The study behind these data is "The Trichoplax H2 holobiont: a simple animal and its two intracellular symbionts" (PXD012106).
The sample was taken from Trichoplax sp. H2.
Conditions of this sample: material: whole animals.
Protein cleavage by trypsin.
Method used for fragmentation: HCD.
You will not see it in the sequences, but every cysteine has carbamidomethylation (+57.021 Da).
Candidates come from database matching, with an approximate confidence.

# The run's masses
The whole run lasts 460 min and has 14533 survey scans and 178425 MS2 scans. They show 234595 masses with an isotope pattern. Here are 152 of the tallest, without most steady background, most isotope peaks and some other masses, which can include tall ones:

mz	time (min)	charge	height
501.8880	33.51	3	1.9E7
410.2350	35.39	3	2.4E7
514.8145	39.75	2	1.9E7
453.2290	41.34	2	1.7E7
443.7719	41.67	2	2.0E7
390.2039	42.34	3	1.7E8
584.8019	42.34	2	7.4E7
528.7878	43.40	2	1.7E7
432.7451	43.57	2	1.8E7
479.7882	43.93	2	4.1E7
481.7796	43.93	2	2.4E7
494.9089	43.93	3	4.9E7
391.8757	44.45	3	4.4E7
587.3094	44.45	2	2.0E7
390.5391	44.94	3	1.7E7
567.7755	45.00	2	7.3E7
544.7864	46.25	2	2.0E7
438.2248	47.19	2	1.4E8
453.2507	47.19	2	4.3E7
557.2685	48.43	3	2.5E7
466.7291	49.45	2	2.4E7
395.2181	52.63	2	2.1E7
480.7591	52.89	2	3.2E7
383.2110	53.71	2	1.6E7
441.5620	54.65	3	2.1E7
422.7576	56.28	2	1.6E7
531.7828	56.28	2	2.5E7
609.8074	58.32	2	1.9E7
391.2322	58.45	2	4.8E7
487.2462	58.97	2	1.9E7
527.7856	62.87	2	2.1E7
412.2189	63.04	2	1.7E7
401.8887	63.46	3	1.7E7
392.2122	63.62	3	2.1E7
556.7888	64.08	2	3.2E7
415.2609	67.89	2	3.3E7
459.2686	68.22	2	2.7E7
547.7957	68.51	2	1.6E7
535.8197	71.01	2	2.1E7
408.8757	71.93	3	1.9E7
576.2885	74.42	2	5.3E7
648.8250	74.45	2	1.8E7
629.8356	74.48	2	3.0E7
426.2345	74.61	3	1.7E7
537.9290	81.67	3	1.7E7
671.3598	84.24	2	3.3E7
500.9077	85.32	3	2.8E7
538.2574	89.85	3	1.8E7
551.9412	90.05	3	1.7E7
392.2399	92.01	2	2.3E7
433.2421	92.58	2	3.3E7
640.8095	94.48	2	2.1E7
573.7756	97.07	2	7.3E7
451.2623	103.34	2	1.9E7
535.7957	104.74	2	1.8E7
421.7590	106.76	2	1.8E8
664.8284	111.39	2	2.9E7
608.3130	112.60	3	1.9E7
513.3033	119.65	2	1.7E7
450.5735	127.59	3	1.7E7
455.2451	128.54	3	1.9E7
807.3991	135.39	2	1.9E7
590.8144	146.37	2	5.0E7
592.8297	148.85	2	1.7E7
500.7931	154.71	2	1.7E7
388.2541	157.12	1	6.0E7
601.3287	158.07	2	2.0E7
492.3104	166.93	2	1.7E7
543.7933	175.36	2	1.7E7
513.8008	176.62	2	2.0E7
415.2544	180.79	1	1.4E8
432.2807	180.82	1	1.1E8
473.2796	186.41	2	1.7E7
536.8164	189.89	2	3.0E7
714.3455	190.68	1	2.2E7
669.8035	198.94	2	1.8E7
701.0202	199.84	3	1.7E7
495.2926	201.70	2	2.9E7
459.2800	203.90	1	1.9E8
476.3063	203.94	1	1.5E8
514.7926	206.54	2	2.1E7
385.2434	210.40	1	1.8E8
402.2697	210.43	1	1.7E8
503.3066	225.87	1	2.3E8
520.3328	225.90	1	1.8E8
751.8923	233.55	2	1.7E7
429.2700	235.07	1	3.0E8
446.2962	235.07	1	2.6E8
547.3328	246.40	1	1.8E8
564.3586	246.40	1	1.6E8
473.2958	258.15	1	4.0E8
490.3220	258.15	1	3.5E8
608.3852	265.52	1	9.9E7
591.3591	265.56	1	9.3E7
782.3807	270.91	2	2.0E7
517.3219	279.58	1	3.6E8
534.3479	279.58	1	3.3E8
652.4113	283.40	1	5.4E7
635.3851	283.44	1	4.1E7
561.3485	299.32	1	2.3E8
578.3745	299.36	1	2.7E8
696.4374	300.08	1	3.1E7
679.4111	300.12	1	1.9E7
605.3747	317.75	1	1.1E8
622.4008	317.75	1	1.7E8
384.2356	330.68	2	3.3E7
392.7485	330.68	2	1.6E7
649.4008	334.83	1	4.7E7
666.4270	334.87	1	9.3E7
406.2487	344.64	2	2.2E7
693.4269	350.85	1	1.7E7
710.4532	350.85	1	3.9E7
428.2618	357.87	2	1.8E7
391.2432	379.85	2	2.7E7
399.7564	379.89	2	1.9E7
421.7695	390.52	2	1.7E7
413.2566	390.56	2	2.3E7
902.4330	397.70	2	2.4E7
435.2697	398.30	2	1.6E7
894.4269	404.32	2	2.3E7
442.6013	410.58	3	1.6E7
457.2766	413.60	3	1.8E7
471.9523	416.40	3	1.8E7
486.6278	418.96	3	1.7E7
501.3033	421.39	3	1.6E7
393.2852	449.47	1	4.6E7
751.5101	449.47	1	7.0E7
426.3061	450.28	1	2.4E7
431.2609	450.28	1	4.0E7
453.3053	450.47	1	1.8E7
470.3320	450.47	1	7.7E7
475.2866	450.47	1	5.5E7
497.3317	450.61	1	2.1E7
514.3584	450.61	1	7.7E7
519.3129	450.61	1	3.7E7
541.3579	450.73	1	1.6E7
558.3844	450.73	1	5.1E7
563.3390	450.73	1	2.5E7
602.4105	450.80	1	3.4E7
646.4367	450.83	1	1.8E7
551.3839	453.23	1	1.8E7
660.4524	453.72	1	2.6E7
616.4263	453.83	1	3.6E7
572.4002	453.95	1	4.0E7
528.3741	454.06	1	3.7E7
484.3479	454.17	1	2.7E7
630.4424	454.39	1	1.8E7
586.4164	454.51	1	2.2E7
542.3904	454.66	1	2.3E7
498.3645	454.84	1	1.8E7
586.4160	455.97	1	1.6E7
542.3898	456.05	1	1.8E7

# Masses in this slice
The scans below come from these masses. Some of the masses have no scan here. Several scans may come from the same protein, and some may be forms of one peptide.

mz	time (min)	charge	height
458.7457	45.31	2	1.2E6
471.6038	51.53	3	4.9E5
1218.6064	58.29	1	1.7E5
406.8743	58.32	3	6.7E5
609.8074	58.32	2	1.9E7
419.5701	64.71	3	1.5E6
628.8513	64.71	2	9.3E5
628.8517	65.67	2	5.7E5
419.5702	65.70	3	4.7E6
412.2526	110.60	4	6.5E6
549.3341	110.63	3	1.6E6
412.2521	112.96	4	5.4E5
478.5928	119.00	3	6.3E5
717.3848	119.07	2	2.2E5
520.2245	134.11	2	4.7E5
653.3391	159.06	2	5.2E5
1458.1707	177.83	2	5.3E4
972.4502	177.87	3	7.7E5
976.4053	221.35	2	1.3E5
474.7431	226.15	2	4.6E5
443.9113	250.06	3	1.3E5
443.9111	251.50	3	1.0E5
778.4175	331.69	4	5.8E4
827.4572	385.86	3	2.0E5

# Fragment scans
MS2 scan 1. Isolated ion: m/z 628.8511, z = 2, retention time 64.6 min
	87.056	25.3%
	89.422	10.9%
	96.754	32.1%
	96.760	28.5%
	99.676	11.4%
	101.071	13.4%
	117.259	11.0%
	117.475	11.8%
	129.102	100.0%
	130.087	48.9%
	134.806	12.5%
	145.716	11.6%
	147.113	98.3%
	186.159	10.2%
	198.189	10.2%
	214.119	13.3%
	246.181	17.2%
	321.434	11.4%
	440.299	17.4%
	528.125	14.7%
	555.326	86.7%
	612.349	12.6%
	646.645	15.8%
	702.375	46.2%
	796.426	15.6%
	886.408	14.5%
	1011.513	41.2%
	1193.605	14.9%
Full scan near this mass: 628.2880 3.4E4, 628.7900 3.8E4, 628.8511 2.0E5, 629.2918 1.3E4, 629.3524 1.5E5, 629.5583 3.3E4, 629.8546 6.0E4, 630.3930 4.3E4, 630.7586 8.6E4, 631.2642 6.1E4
Peak assignments: 147.11: y1 | 246.18: y2 | 702.38: y7 | 440.30: b4 | 555.33: b5 | 612.35: b6 | 796.43: b8 | 1011.51: b10 | 129.10: y1-H2O | 130.09: y1-NH3 | 214.12: internal NV | 87.06: imm. N
Potential peptides:
* RALVDGPSTNVK, confident, 99%
Source protein: Large ribosomal subunit protein eL14 (TRIADDRAFT_37572, B3RVP0, Trichoplax adhaerens)

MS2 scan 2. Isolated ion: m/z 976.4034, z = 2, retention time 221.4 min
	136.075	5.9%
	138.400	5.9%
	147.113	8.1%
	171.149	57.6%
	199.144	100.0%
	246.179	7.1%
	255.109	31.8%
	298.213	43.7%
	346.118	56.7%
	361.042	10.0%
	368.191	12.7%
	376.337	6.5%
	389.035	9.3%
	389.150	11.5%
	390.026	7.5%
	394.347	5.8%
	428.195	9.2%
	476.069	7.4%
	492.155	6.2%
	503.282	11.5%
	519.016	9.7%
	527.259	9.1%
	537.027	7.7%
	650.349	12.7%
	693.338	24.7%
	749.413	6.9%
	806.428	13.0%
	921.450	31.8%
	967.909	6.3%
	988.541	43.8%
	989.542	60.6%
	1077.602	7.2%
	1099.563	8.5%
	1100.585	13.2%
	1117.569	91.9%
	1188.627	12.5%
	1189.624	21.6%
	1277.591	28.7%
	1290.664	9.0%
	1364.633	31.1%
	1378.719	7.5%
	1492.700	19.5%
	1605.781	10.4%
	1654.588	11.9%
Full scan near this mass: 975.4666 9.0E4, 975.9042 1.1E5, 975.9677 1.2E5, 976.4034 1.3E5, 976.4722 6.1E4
Peak assignments: no assignments
Potential peptides: no peptide assigned
Some peaks fit a peptide that may have been co-isolated: ANCIDSTAEPAAVFAGEVK, 2+, precursor 975.47. Ions: 147.11: y1 | 246.18: y2 | 346.12: b3 | 503.28: y5 | 650.35: y6 | 988.54: y10 | 1188.63: y12

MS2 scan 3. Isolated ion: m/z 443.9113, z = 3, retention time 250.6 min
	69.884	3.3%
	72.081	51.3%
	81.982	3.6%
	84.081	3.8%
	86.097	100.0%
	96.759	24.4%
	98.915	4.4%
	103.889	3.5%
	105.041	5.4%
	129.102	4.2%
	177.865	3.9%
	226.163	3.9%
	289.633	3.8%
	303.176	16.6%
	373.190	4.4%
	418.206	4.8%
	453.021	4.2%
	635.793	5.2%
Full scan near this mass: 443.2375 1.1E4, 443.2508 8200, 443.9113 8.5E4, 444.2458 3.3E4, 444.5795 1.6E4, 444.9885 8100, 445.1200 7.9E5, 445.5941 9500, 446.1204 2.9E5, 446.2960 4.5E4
Peak assignments: 303.18: y2 | 418.21: y3 | 373.19: b3 | 72.08: imm. V | 86.10: imm. L/I
Potential peptides:
* LCVIVDVIDQR, fairly confident, 90%
Source protein: Large ribosomal subunit protein eL14 (TRIADDRAFT_37572, B3RVP0, Trichoplax adhaerens)

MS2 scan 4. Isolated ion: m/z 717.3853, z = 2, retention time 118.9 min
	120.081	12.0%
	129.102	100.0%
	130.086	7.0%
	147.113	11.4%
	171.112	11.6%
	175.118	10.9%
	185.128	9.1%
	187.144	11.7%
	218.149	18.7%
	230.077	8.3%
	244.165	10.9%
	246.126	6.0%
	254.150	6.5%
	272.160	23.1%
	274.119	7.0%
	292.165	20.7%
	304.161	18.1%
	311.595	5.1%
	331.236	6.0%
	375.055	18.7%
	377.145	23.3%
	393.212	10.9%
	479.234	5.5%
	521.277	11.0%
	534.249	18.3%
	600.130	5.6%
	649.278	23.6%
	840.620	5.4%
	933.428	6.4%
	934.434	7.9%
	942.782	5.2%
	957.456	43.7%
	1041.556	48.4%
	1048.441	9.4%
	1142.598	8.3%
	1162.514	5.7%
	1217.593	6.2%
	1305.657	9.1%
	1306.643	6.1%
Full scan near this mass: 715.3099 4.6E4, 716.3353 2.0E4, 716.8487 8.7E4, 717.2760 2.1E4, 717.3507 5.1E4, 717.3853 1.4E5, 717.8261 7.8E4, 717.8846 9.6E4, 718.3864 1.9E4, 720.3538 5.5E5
Peak assignments: 147.11: y1 | 218.15: y2 | 331.24: y3 | 1041.56: y9 | 521.28: y9++ | 1142.60: y10 | 1305.66: y11 | 292.17: b2 | 393.21: b3 | 129.10: y1-H2O | 130.09: y1-NH3 | 957.46: b8-NH3 | 479.23: b8-NH3++
Potential peptides:
* KYTPNELQELAK, confident, 99%
Source protein: Uncharacterized protein (TRIADDRAFT_33763, B3SD55, Trichoplax adhaerens)

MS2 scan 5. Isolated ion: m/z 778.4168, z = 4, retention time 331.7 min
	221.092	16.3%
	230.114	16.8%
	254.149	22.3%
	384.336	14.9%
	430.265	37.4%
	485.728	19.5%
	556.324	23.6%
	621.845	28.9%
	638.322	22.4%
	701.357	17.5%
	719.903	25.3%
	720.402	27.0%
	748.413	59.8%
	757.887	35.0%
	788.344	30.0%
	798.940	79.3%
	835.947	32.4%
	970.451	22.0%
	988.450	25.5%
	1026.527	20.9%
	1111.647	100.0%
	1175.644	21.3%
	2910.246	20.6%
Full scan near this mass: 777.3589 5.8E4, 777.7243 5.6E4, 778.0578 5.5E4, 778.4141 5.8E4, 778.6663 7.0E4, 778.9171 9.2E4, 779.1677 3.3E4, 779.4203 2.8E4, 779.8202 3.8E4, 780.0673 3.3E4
Peak assignments: 430.27: y4 | 1111.65: y10 | 556.32: y10++ | 621.85: y11++ | 719.90: y13++ | 748.41: y14++ | 798.94: y15++ | 788.34: b8 | 988.45: b10 | 701.36: b14++ | 757.89: b15++ | 970.45: b10-H2O | 485.73: b10-H2O++ | 230.11: internal TQ | 254.15: internal GPV | 720.40: y13++ 13C
Potential peptides:
* KGDSEAAELSLATQLTGPVMPVQQTKPVSK, fairly confident, 90%
Source protein: 60S ribosomal protein L13 (TRIADDRAFT_37040, B3RIP5, Trichoplax adhaerens)

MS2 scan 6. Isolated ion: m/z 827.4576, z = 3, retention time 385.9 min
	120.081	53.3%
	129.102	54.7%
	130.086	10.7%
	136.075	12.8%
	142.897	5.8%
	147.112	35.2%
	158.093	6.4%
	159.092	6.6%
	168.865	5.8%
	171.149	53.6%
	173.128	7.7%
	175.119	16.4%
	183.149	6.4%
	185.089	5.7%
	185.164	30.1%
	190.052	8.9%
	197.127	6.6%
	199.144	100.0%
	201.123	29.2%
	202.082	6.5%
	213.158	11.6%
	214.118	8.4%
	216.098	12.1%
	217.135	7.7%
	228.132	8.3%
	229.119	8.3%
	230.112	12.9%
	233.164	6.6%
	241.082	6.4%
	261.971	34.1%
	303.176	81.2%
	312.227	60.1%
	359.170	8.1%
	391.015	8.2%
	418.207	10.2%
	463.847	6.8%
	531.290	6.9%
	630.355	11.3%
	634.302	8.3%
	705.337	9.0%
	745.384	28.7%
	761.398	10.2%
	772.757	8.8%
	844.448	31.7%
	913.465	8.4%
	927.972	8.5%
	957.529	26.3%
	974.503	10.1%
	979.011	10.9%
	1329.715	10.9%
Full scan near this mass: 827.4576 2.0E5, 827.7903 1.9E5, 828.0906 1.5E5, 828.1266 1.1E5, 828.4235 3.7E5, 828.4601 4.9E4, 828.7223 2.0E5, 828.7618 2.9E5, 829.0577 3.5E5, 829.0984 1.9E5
Peak assignments: 175.12: y1 | 303.18: y2 | 418.21: y3 | 531.29: y4 | 630.36: y5 | 745.38: y6 | 844.45: y7 | 957.53: y8 | 1329.72: y11 | 199.14: b2 | 312.23: b3 | 158.09: y1-NH3 | 171.15: a2 | 185.16: internal VL-CO | 201.12: internal ID-CO | 213.16: internal VL | 214.12: internal VN | 216.10: internal NT | 229.12: internal ID
Potential peptides:
* VVLVNTGPDAGKLCVIVDVIDQR, confident, 99%
Source protein: Large ribosomal subunit protein eL14 (TRIADDRAFT_37572, B3RVP0, Trichoplax adhaerens)

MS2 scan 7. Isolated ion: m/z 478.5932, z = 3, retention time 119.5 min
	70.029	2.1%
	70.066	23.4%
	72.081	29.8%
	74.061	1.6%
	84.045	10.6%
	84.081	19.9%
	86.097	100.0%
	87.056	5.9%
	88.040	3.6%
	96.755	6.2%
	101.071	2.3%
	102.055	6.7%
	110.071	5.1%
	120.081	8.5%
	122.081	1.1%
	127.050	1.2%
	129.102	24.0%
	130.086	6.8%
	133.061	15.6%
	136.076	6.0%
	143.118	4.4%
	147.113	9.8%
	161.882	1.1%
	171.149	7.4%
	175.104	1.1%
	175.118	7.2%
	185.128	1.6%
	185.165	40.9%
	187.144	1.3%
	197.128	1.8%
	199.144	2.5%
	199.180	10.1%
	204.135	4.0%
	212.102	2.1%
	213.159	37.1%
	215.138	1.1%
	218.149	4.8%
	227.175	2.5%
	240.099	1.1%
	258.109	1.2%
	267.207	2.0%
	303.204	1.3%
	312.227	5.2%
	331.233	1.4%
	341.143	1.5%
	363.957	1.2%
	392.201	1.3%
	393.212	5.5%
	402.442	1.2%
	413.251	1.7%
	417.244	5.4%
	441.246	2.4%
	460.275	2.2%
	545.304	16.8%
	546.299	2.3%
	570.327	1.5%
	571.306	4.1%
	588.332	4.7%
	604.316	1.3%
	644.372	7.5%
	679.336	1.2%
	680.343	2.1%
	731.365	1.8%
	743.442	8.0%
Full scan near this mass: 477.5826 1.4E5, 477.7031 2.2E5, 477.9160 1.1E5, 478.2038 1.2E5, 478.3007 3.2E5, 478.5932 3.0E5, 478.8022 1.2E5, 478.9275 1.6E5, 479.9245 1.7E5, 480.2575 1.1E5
Same neutral mass as scan 4, in a different charge state. Recurring here: that scan's b3, y1, y2 and y3.
Peak assignments: 147.11: y1 | 74.06: y1++ | 218.15: y2 | 331.23: y3 | 460.28: y4 | 588.33: y5 | 393.21: b3 | 129.10: y1-H2O | 130.09: y1-NH3 | 570.33: y5-H2O | 571.31: y5-NH3 | 341.14: internal PNE | 70.07: imm. P | 84.05: imm. E-H2O | 84.08: imm. K-NH3 | 86.10: imm. L/I | 87.06: imm. N | 101.07: imm. Q | 102.06: imm. E | 136.08: imm. Y
Potential peptides:
* KYTPNELQELAK, confident, 99%
Source protein: Uncharacterized protein (TRIADDRAFT_33763, B3SD55, Trichoplax adhaerens)
Apparently also in the isolation window: LVVVGAGGVGK, 2+, precursor 478.30. Ions: 204.14: y2 | 213.16: b2 | 303.20: y3 | 312.23: b3 | 417.24: y5 | 545.30: y7 | 644.37: y8 | 743.44: y9

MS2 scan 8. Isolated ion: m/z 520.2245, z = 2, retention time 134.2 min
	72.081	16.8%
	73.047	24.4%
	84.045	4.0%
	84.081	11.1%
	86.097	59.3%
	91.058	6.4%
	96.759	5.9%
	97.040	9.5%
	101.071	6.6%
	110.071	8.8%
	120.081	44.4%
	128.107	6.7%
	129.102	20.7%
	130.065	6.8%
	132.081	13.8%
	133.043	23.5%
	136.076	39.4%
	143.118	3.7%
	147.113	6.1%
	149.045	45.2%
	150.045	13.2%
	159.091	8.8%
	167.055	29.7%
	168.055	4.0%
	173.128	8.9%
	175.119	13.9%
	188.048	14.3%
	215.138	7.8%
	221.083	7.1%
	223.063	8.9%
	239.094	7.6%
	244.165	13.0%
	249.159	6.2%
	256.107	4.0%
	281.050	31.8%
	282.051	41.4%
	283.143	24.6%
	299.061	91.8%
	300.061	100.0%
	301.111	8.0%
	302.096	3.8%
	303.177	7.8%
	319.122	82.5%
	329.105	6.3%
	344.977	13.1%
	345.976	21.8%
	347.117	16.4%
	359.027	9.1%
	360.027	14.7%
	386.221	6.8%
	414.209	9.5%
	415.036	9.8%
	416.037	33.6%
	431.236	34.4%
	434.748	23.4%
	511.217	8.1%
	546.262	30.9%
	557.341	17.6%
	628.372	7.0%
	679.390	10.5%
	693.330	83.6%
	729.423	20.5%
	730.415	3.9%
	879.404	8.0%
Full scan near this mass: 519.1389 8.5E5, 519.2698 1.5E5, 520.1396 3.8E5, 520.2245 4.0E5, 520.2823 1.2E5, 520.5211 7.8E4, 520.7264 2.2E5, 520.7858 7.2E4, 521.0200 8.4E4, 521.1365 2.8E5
Peak assignments: 175.12: y1 | 303.18: y3 | 431.24: y4 | 546.26: y5 | 693.33: y6 | 879.40: y7 | 347.12: b2 | 414.21: y4-NH3 | 329.11: b2-H2O | 133.04: a1 | 319.12: a2 | 511.22: p-H2O++ | 84.05: imm. Q-NH3 | 101.07: imm. Q | 120.08: imm. F | 159.09: imm. W
Potential peptides:
* CWFDQAGR, confident, 99%
Source protein: 60S ribosomal protein L13 (TRIADDRAFT_37040, B3RIP5, Trichoplax adhaerens)

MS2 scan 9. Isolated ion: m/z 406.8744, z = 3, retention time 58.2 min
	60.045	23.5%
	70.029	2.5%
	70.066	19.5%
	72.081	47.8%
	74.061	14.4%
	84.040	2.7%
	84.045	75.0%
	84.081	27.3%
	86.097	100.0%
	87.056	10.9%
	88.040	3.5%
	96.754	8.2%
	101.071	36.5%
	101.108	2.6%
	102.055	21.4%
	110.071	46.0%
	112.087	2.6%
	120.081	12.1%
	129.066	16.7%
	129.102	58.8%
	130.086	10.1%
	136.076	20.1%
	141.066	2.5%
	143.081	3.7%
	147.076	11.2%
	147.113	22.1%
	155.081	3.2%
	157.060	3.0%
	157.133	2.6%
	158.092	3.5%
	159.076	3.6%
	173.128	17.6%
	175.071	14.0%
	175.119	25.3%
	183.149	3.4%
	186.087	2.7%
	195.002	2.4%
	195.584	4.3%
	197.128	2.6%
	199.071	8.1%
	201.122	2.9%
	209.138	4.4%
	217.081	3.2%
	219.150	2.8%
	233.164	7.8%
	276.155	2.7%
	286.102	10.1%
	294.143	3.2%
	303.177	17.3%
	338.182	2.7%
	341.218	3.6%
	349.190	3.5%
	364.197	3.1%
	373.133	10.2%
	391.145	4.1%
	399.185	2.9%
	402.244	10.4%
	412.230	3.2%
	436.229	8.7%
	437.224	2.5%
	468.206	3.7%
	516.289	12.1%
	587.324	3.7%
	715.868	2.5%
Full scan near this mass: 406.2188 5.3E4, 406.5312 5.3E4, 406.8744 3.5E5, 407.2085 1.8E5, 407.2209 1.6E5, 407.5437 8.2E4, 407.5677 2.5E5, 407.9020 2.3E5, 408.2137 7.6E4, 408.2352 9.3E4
Peak assignments: 175.12: y1 | 303.18: y2 | 402.24: y3 | 516.29: y4 | 587.32: y5 | 175.07: b2 | 391.15: b4 | 158.09: y1-NH3 | 157.06: b2-H2O | 286.10: b3-H2O | 373.13: b4-H2O | 60.05: a1 | 147.08: a2 | 72.08: imm. V | 84.05: imm. E-H2O | 86.10: imm. L/I | 87.06: imm. N | 101.07: imm. Q | 102.06: imm. E | 112.09: imm. R-NH3
Potential peptides:
* SSESLQANVQR, confident, 99%
Source protein: 60S ribosomal protein L13 (TRIADDRAFT_37040, B3RIP5, Trichoplax adhaerens)

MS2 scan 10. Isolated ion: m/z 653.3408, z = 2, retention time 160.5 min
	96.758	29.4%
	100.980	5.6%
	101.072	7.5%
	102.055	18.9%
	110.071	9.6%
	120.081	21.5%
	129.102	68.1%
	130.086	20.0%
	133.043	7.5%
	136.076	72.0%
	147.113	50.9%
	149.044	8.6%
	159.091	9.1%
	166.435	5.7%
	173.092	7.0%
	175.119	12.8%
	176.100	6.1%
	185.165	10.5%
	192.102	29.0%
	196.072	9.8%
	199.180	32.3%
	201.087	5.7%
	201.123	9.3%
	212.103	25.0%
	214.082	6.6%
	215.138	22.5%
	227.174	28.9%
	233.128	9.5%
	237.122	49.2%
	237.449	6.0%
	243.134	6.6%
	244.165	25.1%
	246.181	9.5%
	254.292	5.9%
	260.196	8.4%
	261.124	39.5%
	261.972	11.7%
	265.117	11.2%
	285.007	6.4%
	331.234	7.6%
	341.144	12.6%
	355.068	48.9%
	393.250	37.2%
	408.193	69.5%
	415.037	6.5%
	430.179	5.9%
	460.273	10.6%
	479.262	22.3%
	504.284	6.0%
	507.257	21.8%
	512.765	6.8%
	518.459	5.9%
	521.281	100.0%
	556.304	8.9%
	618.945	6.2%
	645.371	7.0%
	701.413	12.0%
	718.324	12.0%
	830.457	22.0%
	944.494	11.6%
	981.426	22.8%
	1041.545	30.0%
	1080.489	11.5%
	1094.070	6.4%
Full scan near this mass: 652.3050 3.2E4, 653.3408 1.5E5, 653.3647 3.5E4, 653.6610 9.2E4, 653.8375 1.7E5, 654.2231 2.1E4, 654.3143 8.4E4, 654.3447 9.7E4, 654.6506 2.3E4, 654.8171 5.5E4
Relative to scan 4, this peptide measures about 128.09 Da lighter. Recurring here: that scan's y1, y3, y9 and y9++. Shifted by that mass: that scan's b3 to 265.12 (b2 here).
Peak assignments: 147.11: y1 | 331.23: y3 | 460.27: y4 | 701.41: y6 | 830.46: y7 | 944.49: y8 | 1041.55: y9 | 521.28: y9++ | 265.12: b2 | 718.32: b6 | 129.10: y1-H2O | 130.09: y1-NH3 | 201.12: y2-NH3 | 512.77: y9-NH3++ | 237.12: a2 | 341.14: internal PNE | 101.07: imm. Q | 102.06: imm. E | 136.08: imm. Y
Potential peptides:
* YTPNELQELAK, confident, 99%
Source protein: Uncharacterized protein (TRIADDRAFT_33763, B3SD55, Trichoplax adhaerens)

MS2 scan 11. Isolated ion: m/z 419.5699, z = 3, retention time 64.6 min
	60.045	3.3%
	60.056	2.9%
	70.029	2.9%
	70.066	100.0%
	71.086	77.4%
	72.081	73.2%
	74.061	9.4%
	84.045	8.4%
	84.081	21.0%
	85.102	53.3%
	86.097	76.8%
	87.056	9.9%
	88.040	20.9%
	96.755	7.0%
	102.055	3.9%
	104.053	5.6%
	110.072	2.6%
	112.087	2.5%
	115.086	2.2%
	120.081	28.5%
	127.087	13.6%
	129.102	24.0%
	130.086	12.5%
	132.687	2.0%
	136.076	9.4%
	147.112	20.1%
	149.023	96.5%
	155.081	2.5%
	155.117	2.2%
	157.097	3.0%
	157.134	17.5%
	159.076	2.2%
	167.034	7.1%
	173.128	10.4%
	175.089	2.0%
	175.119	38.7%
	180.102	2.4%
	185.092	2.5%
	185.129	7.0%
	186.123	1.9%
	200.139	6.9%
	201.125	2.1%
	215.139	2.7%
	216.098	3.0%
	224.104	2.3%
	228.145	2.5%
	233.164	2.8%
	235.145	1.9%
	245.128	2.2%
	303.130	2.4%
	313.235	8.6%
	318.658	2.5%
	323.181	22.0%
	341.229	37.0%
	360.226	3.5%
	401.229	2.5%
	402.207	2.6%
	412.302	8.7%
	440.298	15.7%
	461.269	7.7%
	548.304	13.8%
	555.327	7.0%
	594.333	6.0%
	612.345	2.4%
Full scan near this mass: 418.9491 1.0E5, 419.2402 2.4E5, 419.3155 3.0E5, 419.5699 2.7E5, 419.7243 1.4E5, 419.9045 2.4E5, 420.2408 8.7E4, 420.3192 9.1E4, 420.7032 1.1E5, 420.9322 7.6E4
The same neutral mass as scan 1, in a different charge state and at about the same time. Recurring here: scan 1's b4, b5, b6 and y1.
Peak assignments: 147.11: y1 | 74.06: y1++ | 360.23: y3 | 461.27: y4 | 548.30: y5 | 323.18: y6++ | 228.15: b2 | 341.23: b3 | 440.30: b4 | 555.33: b5 | 612.35: b6 | 129.10: y1-H2O | 130.09: y1-NH3 | 594.33: b6-H2O | 313.24: a3 | 412.30: a4 | 127.09: internal GP-CO | 155.08: internal GP | 157.10: internal PS-CO | 157.13: internal AL-CO | 185.09: internal PS | 185.13: internal AL | 216.10: internal TN | 303.13: internal STN | 60.05: imm. S | 70.07: imm. P | 72.08: imm. V | 84.08: imm. K-NH3 | 86.10: imm. L/I | 87.06: imm. N | 88.04: imm. D | 112.09: imm. R-NH3
Potential peptides:
* RALVDGPSTNVK, confident, 99%
Source protein: Large ribosomal subunit protein eL14 (TRIADDRAFT_37572, B3RVP0, Trichoplax adhaerens)

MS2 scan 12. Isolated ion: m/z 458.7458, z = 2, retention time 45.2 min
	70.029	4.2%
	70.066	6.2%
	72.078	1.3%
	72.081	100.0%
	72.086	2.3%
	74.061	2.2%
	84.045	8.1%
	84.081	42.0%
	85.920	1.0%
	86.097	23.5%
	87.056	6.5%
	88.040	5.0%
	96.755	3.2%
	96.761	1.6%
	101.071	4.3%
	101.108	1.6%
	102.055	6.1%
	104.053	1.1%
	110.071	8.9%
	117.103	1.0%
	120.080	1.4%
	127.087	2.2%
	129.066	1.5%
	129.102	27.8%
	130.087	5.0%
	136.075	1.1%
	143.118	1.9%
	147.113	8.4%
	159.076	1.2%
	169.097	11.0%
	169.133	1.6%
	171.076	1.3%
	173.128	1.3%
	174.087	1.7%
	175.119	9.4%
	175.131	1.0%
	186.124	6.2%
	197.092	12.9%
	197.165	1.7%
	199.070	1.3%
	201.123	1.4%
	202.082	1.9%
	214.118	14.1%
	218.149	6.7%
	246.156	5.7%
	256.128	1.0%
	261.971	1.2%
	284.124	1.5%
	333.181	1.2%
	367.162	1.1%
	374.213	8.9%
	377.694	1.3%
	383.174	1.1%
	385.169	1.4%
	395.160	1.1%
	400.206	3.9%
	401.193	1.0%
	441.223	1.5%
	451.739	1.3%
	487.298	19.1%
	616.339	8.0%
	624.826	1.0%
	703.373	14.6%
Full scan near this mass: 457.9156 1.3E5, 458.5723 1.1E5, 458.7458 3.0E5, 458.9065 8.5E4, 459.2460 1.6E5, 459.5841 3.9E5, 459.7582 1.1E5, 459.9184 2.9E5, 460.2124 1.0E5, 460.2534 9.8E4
Peak assignments: 175.12: y1 | 246.16: y2 | 374.21: y3 | 487.30: y4 | 616.34: y5 | 703.37: y6 | 214.12: b2 | 400.21: y7-H2O++ | 197.09: b2-NH3 | 284.12: b3-NH3 | 186.12: a2 | 174.09: internal NS-CO | 202.08: internal NS | 72.08: imm. V | 84.05: imm. E-H2O | 86.10: imm. L/I | 87.06: imm. N | 101.07: imm. Q | 102.06: imm. E
Potential peptides:
* VNSELQAR, confident, 99%
Source protein: Uncharacterized protein (TRIADDRAFT_33763, B3SD55, Trichoplax adhaerens)

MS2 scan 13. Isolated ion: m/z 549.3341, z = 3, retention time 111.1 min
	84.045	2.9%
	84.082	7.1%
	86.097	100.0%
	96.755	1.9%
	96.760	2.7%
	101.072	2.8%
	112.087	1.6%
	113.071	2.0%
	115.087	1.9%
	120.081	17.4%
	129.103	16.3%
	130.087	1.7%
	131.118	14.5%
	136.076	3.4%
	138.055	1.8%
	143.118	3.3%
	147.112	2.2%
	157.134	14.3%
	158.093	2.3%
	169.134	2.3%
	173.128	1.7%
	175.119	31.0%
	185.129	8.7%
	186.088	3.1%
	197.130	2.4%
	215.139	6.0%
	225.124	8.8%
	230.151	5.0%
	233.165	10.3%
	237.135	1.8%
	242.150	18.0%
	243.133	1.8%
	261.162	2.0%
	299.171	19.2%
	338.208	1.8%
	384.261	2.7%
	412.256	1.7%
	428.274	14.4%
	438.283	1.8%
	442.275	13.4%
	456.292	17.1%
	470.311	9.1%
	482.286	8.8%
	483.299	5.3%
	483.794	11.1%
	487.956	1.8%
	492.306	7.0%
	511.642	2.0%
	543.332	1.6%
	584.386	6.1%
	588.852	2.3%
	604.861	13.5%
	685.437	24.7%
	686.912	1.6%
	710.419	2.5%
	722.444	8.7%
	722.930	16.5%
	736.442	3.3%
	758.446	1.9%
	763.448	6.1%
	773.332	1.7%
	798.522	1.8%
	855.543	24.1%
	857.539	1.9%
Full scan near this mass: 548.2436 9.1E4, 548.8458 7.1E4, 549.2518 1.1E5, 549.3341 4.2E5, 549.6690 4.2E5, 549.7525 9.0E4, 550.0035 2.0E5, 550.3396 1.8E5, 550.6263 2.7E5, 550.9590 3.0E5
Peak assignments: 175.12: y1 | 470.31: y4 | 442.28: y8++ | 604.86: y11++ | 511.64: y14+++ | 185.13: b2 | 438.28: b4 | 763.45: b7 | 588.85: b11++ | 686.91: b13++ | 736.44: b14++ | 158.09: y1-NH3 | 722.93: y13-NH3++ | 758.45: y14-NH3++ | 157.13: a2 | 543.33: p-H2O+++ | 169.13: internal PV-CO | 197.13: internal PV | 84.05: imm. E-H2O | 86.10: imm. L/I | 112.09: imm. R-NH3
Potential peptides:
* IAPRPVEGSLRPVVR, fairly confident, 90%
Source protein: 60S ribosomal protein L13 (TRIADDRAFT_37040, B3RIP5, Trichoplax adhaerens)

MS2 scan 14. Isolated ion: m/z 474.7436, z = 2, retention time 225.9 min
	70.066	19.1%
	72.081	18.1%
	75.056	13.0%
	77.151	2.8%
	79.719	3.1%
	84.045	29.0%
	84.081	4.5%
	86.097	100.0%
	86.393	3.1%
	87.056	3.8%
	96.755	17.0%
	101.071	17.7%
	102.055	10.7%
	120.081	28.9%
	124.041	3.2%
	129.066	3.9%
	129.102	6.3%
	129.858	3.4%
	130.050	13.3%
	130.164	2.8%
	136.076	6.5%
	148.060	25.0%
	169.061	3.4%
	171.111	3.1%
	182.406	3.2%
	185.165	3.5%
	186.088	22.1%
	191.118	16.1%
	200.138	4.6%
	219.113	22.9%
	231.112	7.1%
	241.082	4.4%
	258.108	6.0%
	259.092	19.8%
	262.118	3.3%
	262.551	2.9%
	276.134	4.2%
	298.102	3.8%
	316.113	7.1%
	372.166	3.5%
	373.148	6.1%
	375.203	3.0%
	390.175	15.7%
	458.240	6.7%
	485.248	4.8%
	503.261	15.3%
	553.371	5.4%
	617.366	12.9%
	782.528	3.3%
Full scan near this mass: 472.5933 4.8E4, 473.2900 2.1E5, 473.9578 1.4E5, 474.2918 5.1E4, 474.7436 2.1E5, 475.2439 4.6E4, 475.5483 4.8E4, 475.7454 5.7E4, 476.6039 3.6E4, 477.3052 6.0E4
Peak assignments: 148.06: y1 | 276.13: b2 | 390.18: b3 | 503.26: b4 | 130.05: y1-H2O | 258.11: y2-H2O | 259.09: y2-NH3 | 316.11: y3-NH3 | 372.17: b3-H2O | 373.15: b3-NH3 | 485.25: b4-H2O | 101.07: a1 | 171.11: internal LG | 186.09: internal GQ | 262.12: internal FN | 375.20: internal FNI | 84.05: imm. E-H2O | 86.10: imm. L/I | 87.06: imm. N | 102.06: imm. E | 120.08: imm. F
Potential peptides:
* QFNILGQE, confident, 98%
Source protein: Uncharacterized protein (TRIADDRAFT_33763, B3SD55, Trichoplax adhaerens)

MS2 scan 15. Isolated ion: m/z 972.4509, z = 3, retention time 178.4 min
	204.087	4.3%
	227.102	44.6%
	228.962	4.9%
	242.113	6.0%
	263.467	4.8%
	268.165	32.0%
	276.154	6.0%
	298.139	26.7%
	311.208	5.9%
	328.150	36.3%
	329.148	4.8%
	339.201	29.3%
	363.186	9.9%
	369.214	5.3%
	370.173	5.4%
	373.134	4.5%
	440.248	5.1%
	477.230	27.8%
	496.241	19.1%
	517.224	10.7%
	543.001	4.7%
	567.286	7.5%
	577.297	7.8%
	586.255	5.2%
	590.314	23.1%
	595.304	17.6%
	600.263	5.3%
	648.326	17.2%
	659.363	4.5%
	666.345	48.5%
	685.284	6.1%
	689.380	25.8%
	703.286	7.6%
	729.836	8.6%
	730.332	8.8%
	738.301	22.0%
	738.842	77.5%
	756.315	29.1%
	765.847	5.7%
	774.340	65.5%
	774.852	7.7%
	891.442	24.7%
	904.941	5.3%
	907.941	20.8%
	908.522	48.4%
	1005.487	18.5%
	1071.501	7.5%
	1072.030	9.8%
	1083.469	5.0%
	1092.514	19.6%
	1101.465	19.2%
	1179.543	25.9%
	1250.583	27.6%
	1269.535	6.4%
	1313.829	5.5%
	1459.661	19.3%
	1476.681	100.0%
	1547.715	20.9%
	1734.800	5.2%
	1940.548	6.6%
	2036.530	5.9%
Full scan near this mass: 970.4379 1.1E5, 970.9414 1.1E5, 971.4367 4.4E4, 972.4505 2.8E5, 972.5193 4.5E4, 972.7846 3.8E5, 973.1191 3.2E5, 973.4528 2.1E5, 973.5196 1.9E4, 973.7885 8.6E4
Peak assignments: 276.15: y2 | 363.19: y3 | 477.23: y4 | 590.31: y5 | 689.38: y6 | 891.44: y8 | 1005.49: y9 | 1092.51: y10 | 1179.54: y11 | 1250.58: y12 | 1476.68: y14 | 738.84: y14++ | 1547.72: y15 | 907.94: y18++ | 1071.50: y21++ | 517.22: b5 | 703.29: b7 | 1101.47: b11 | 1459.66: y14-NH3 | 729.84: y14-H2O++ | 730.33: y14-NH3++ | 765.85: y15-NH3++ | 242.11: b3-H2O | 370.17: b4-H2O | 756.32: b8-H2O | 227.10: internal PE | 268.17: internal PAV | 298.14: internal APE | 328.15: internal PET | 339.20: internal PAVA | 369.21: internal TPAV | 373.13: internal QED | 496.24: internal PETPA | 595.30: internal PETPAV
Potential peptides:
* STAQEDAAPETPAVAPEASSNSDVLNSEK, confident, 99%
Source protein: Uncharacterized protein (TRIADDRAFT_33763, B3SD55, Trichoplax adhaerens)

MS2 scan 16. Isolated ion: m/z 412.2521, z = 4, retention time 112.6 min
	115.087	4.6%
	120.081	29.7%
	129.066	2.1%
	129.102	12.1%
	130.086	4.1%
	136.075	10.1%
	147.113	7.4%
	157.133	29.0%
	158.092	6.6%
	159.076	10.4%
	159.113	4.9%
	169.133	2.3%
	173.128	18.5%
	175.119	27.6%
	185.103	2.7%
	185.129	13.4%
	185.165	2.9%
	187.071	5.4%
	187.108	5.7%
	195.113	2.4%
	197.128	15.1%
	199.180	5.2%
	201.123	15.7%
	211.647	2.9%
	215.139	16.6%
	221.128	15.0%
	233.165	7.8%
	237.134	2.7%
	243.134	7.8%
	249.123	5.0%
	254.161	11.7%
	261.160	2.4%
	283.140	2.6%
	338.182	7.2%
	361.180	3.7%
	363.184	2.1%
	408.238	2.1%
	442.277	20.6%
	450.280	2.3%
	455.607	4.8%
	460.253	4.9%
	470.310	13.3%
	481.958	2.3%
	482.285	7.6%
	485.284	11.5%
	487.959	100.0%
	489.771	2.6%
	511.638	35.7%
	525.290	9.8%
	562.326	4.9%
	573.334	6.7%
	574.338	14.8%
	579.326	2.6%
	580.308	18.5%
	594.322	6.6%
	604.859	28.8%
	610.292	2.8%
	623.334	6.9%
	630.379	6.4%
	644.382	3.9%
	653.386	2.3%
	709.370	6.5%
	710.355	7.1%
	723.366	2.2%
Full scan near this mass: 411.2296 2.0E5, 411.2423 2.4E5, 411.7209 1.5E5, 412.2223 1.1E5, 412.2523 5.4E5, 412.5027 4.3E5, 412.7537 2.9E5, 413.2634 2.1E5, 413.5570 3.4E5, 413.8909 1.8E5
The same neutral mass as scan 13, at another charge. Shared peaks include that scan's b2, y1, y4, y8++, y11++ and y14+++.
Peak assignments: 175.12: y1 | 470.31: y4 | 442.28: y8++ | 604.86: y11++ | 455.61: y12+++ | 487.96: y13+++ | 511.64: y14+++ | 185.13: b2 | 158.09: y1-NH3 | 157.13: a2 | 159.08: internal EG-CO | 169.13: internal PV-CO | 173.13: internal SL-CO | 187.07: internal EG | 197.13: internal PV | 201.12: internal SL | 254.16: internal PR | 450.28: internal PRPV | 579.33: internal PRPVE
Potential peptides:
* IAPRPVEGSLRPVVR, confident, 99%
Source protein: 60S ribosomal protein L13 (TRIADDRAFT_37040, B3RIP5, Trichoplax adhaerens)

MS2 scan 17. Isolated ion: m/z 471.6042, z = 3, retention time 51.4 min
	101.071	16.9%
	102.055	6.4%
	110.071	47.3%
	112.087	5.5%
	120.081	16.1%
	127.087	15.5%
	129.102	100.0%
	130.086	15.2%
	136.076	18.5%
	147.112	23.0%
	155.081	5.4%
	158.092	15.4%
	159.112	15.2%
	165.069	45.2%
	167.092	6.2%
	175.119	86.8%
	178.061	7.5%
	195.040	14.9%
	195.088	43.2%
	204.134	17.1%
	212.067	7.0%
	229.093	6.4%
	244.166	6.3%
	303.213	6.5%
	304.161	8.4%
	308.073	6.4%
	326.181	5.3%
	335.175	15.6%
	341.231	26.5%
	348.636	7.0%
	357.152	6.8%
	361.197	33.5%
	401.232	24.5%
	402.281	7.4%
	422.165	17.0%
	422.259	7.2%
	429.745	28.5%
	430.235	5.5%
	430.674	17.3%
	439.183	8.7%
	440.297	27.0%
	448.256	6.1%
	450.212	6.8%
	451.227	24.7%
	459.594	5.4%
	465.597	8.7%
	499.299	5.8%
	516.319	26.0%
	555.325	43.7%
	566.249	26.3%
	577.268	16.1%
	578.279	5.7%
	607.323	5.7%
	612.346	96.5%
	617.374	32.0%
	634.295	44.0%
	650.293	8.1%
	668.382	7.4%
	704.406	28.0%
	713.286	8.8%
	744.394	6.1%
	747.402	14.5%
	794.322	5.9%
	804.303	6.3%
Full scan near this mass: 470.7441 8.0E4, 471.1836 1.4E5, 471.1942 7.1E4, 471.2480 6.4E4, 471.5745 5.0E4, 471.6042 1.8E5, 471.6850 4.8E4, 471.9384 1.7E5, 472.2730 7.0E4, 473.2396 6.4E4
Compared with scan 11, this peptide measures about 156.10 Da heavier. Recurring here: that scan's b3, b4, b5 and b6. Shifted by that mass, divided by the ion's charge: scan 11's y1 to 303.21 (y2 here), y3 to 516.32 (y4 here), y4 to 617.37 (y5 here), y5 to 704.41 (y6 here), y6++ to 401.23 (y7++ here).
Peak assignments: 175.12: y1 | 303.21: y2 | 402.28: y3 | 516.32: y4 | 617.37: y5 | 704.41: y6 | 401.23: y7++ | 429.75: y8++ | 341.23: b3 | 440.30: b4 | 555.33: b5 | 612.35: b6 | 158.09: y1-NH3 | 499.30: y4-NH3 | 465.60: p-H2O+++ | 112.09: imm. R-NH3
Potential peptides:
* RALVDGPSTNVKR, confident, 99%
Source protein: Large ribosomal subunit protein eL14 (TRIADDRAFT_37572, B3RVP0, Trichoplax adhaerens)

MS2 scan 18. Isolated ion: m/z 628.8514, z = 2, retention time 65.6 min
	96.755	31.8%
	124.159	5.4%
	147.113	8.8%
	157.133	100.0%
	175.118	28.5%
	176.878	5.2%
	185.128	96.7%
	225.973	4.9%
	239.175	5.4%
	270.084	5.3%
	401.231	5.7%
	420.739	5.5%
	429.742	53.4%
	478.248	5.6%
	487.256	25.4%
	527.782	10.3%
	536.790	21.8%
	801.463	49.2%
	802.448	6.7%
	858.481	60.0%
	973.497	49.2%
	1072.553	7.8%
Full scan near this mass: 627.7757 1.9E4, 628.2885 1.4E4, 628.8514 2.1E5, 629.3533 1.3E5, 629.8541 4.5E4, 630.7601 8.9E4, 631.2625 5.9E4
Against scan 17, the neutral mass is about 156.10 Da lighter. Shared peaks include that scan's y1, y7++ and y8++. Shifted by that mass: scan 17's b3 to 185.13 (b2 here).
Peak assignments: 175.12: y1 | 801.46: y7 | 401.23: y7++ | 858.48: y8 | 429.74: y8++ | 973.50: y9 | 487.26: y9++ | 536.79: y10++ | 185.13: b2 | 420.74: y8-H2O++ | 478.25: y9-H2O++ | 527.78: y10-H2O++ | 157.13: a2
Potential peptides:
* ALVDGPSTNVKR, fairly confident, 90%
Source protein: Large ribosomal subunit protein eL14 (TRIADDRAFT_37572, B3RVP0, Trichoplax adhaerens)

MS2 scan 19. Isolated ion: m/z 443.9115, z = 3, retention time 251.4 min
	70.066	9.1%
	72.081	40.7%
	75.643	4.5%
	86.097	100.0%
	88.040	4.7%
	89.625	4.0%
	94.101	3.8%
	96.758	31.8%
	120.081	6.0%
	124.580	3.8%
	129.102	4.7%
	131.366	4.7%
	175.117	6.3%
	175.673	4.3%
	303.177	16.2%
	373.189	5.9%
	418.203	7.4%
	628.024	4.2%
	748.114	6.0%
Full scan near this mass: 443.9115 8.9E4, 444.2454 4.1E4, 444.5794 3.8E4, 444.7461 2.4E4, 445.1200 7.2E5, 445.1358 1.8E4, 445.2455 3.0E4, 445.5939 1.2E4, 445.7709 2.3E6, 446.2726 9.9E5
The same precursor as scan 3. Shared peaks include that scan's b3, y2 and y3.
Peak assignments: 175.12: y1 | 303.18: y2 | 418.20: y3 | 373.19: b3 | 72.08: imm. V | 86.10: imm. L/I | 88.04: imm. D
Potential peptides:
* LCVIVDVIDQR, fairly confident, 90%
Source protein: Large ribosomal subunit protein eL14 (TRIADDRAFT_37572, B3RVP0, Trichoplax adhaerens)

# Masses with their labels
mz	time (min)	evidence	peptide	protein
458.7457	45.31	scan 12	VNSELQAR	Uncharacterized protein (B3SD55)
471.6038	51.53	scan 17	RALVDGPSTNVKR	Large ribosomal subunit protein eL14 (B3RVP0)
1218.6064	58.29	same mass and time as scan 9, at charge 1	SSESLQANVQR	60S ribosomal protein L13 (B3RIP5)
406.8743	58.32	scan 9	SSESLQANVQR	60S ribosomal protein L13 (B3RIP5)
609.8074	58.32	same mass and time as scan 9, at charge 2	SSESLQANVQR	60S ribosomal protein L13 (B3RIP5)
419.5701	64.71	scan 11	RALVDGPSTNVK	Large ribosomal subunit protein eL14 (B3RVP0)
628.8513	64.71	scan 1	RALVDGPSTNVK	Large ribosomal subunit protein eL14 (B3RVP0)
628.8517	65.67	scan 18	ALVDGPSTNVKR	Large ribosomal subunit protein eL14 (B3RVP0)
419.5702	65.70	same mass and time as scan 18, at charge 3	ALVDGPSTNVKR	Large ribosomal subunit protein eL14 (B3RVP0)
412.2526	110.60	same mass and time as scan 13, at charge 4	IAPRPVEGSLRPVVR	60S ribosomal protein L13 (B3RIP5)
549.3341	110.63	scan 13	IAPRPVEGSLRPVVR	60S ribosomal protein L13 (B3RIP5)
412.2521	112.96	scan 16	IAPRPVEGSLRPVVR	60S ribosomal protein L13 (B3RIP5)
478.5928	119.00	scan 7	KYTPNELQELAK	Uncharacterized protein (B3SD55)
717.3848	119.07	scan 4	KYTPNELQELAK	Uncharacterized protein (B3SD55)
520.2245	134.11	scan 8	CWFDQAGR	60S ribosomal protein L13 (B3RIP5)
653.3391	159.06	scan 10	YTPNELQELAK	Uncharacterized protein (B3SD55)
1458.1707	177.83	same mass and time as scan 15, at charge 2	STAQEDAAPETPAVAPEASSNSDVLNSEK	Uncharacterized protein (B3SD55)
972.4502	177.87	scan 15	STAQEDAAPETPAVAPEASSNSDVLNSEK	Uncharacterized protein (B3SD55)
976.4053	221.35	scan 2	unknown	-
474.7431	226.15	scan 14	QFNILGQE	Uncharacterized protein (B3SD55)
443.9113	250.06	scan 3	LCVIVDVIDQR	Large ribosomal subunit protein eL14 (B3RVP0)
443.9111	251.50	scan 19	LCVIVDVIDQR	Large ribosomal subunit protein eL14 (B3RVP0)
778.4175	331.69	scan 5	KGDSEAAELSLATQLTGPVMPVQQTKPVSK	60S ribosomal protein L13 (B3RIP5)
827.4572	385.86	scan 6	VVLVNTGPDAGKLCVIVDVIDQR	Large ribosomal subunit protein eL14 (B3RVP0)

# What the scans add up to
- Scans 1, 3, 6, 11, 17, 18 and 19: 5 peptides of Large ribosomal subunit protein eL14 (TRIADDRAFT_37572, B3RVP0, Trichoplax adhaerens). These scans cover residues 12-47 of its 137 residues.
- Scans 4, 7, 10, 12, 14 and 15: 5 peptides of Uncharacterized protein (TRIADDRAFT_33763, B3SD55, Trichoplax adhaerens). These scans cover residues 317-324, 424-452 and 490-509 of its 509 residues.
- Scans 5, 8, 9, 13 and 16: 4 peptides of 60S ribosomal protein L13 (TRIADDRAFT_37040, B3RIP5, Trichoplax adhaerens). These scans cover residues 24-31, 46-60, 106-116 and 136-165 of its 211 residues.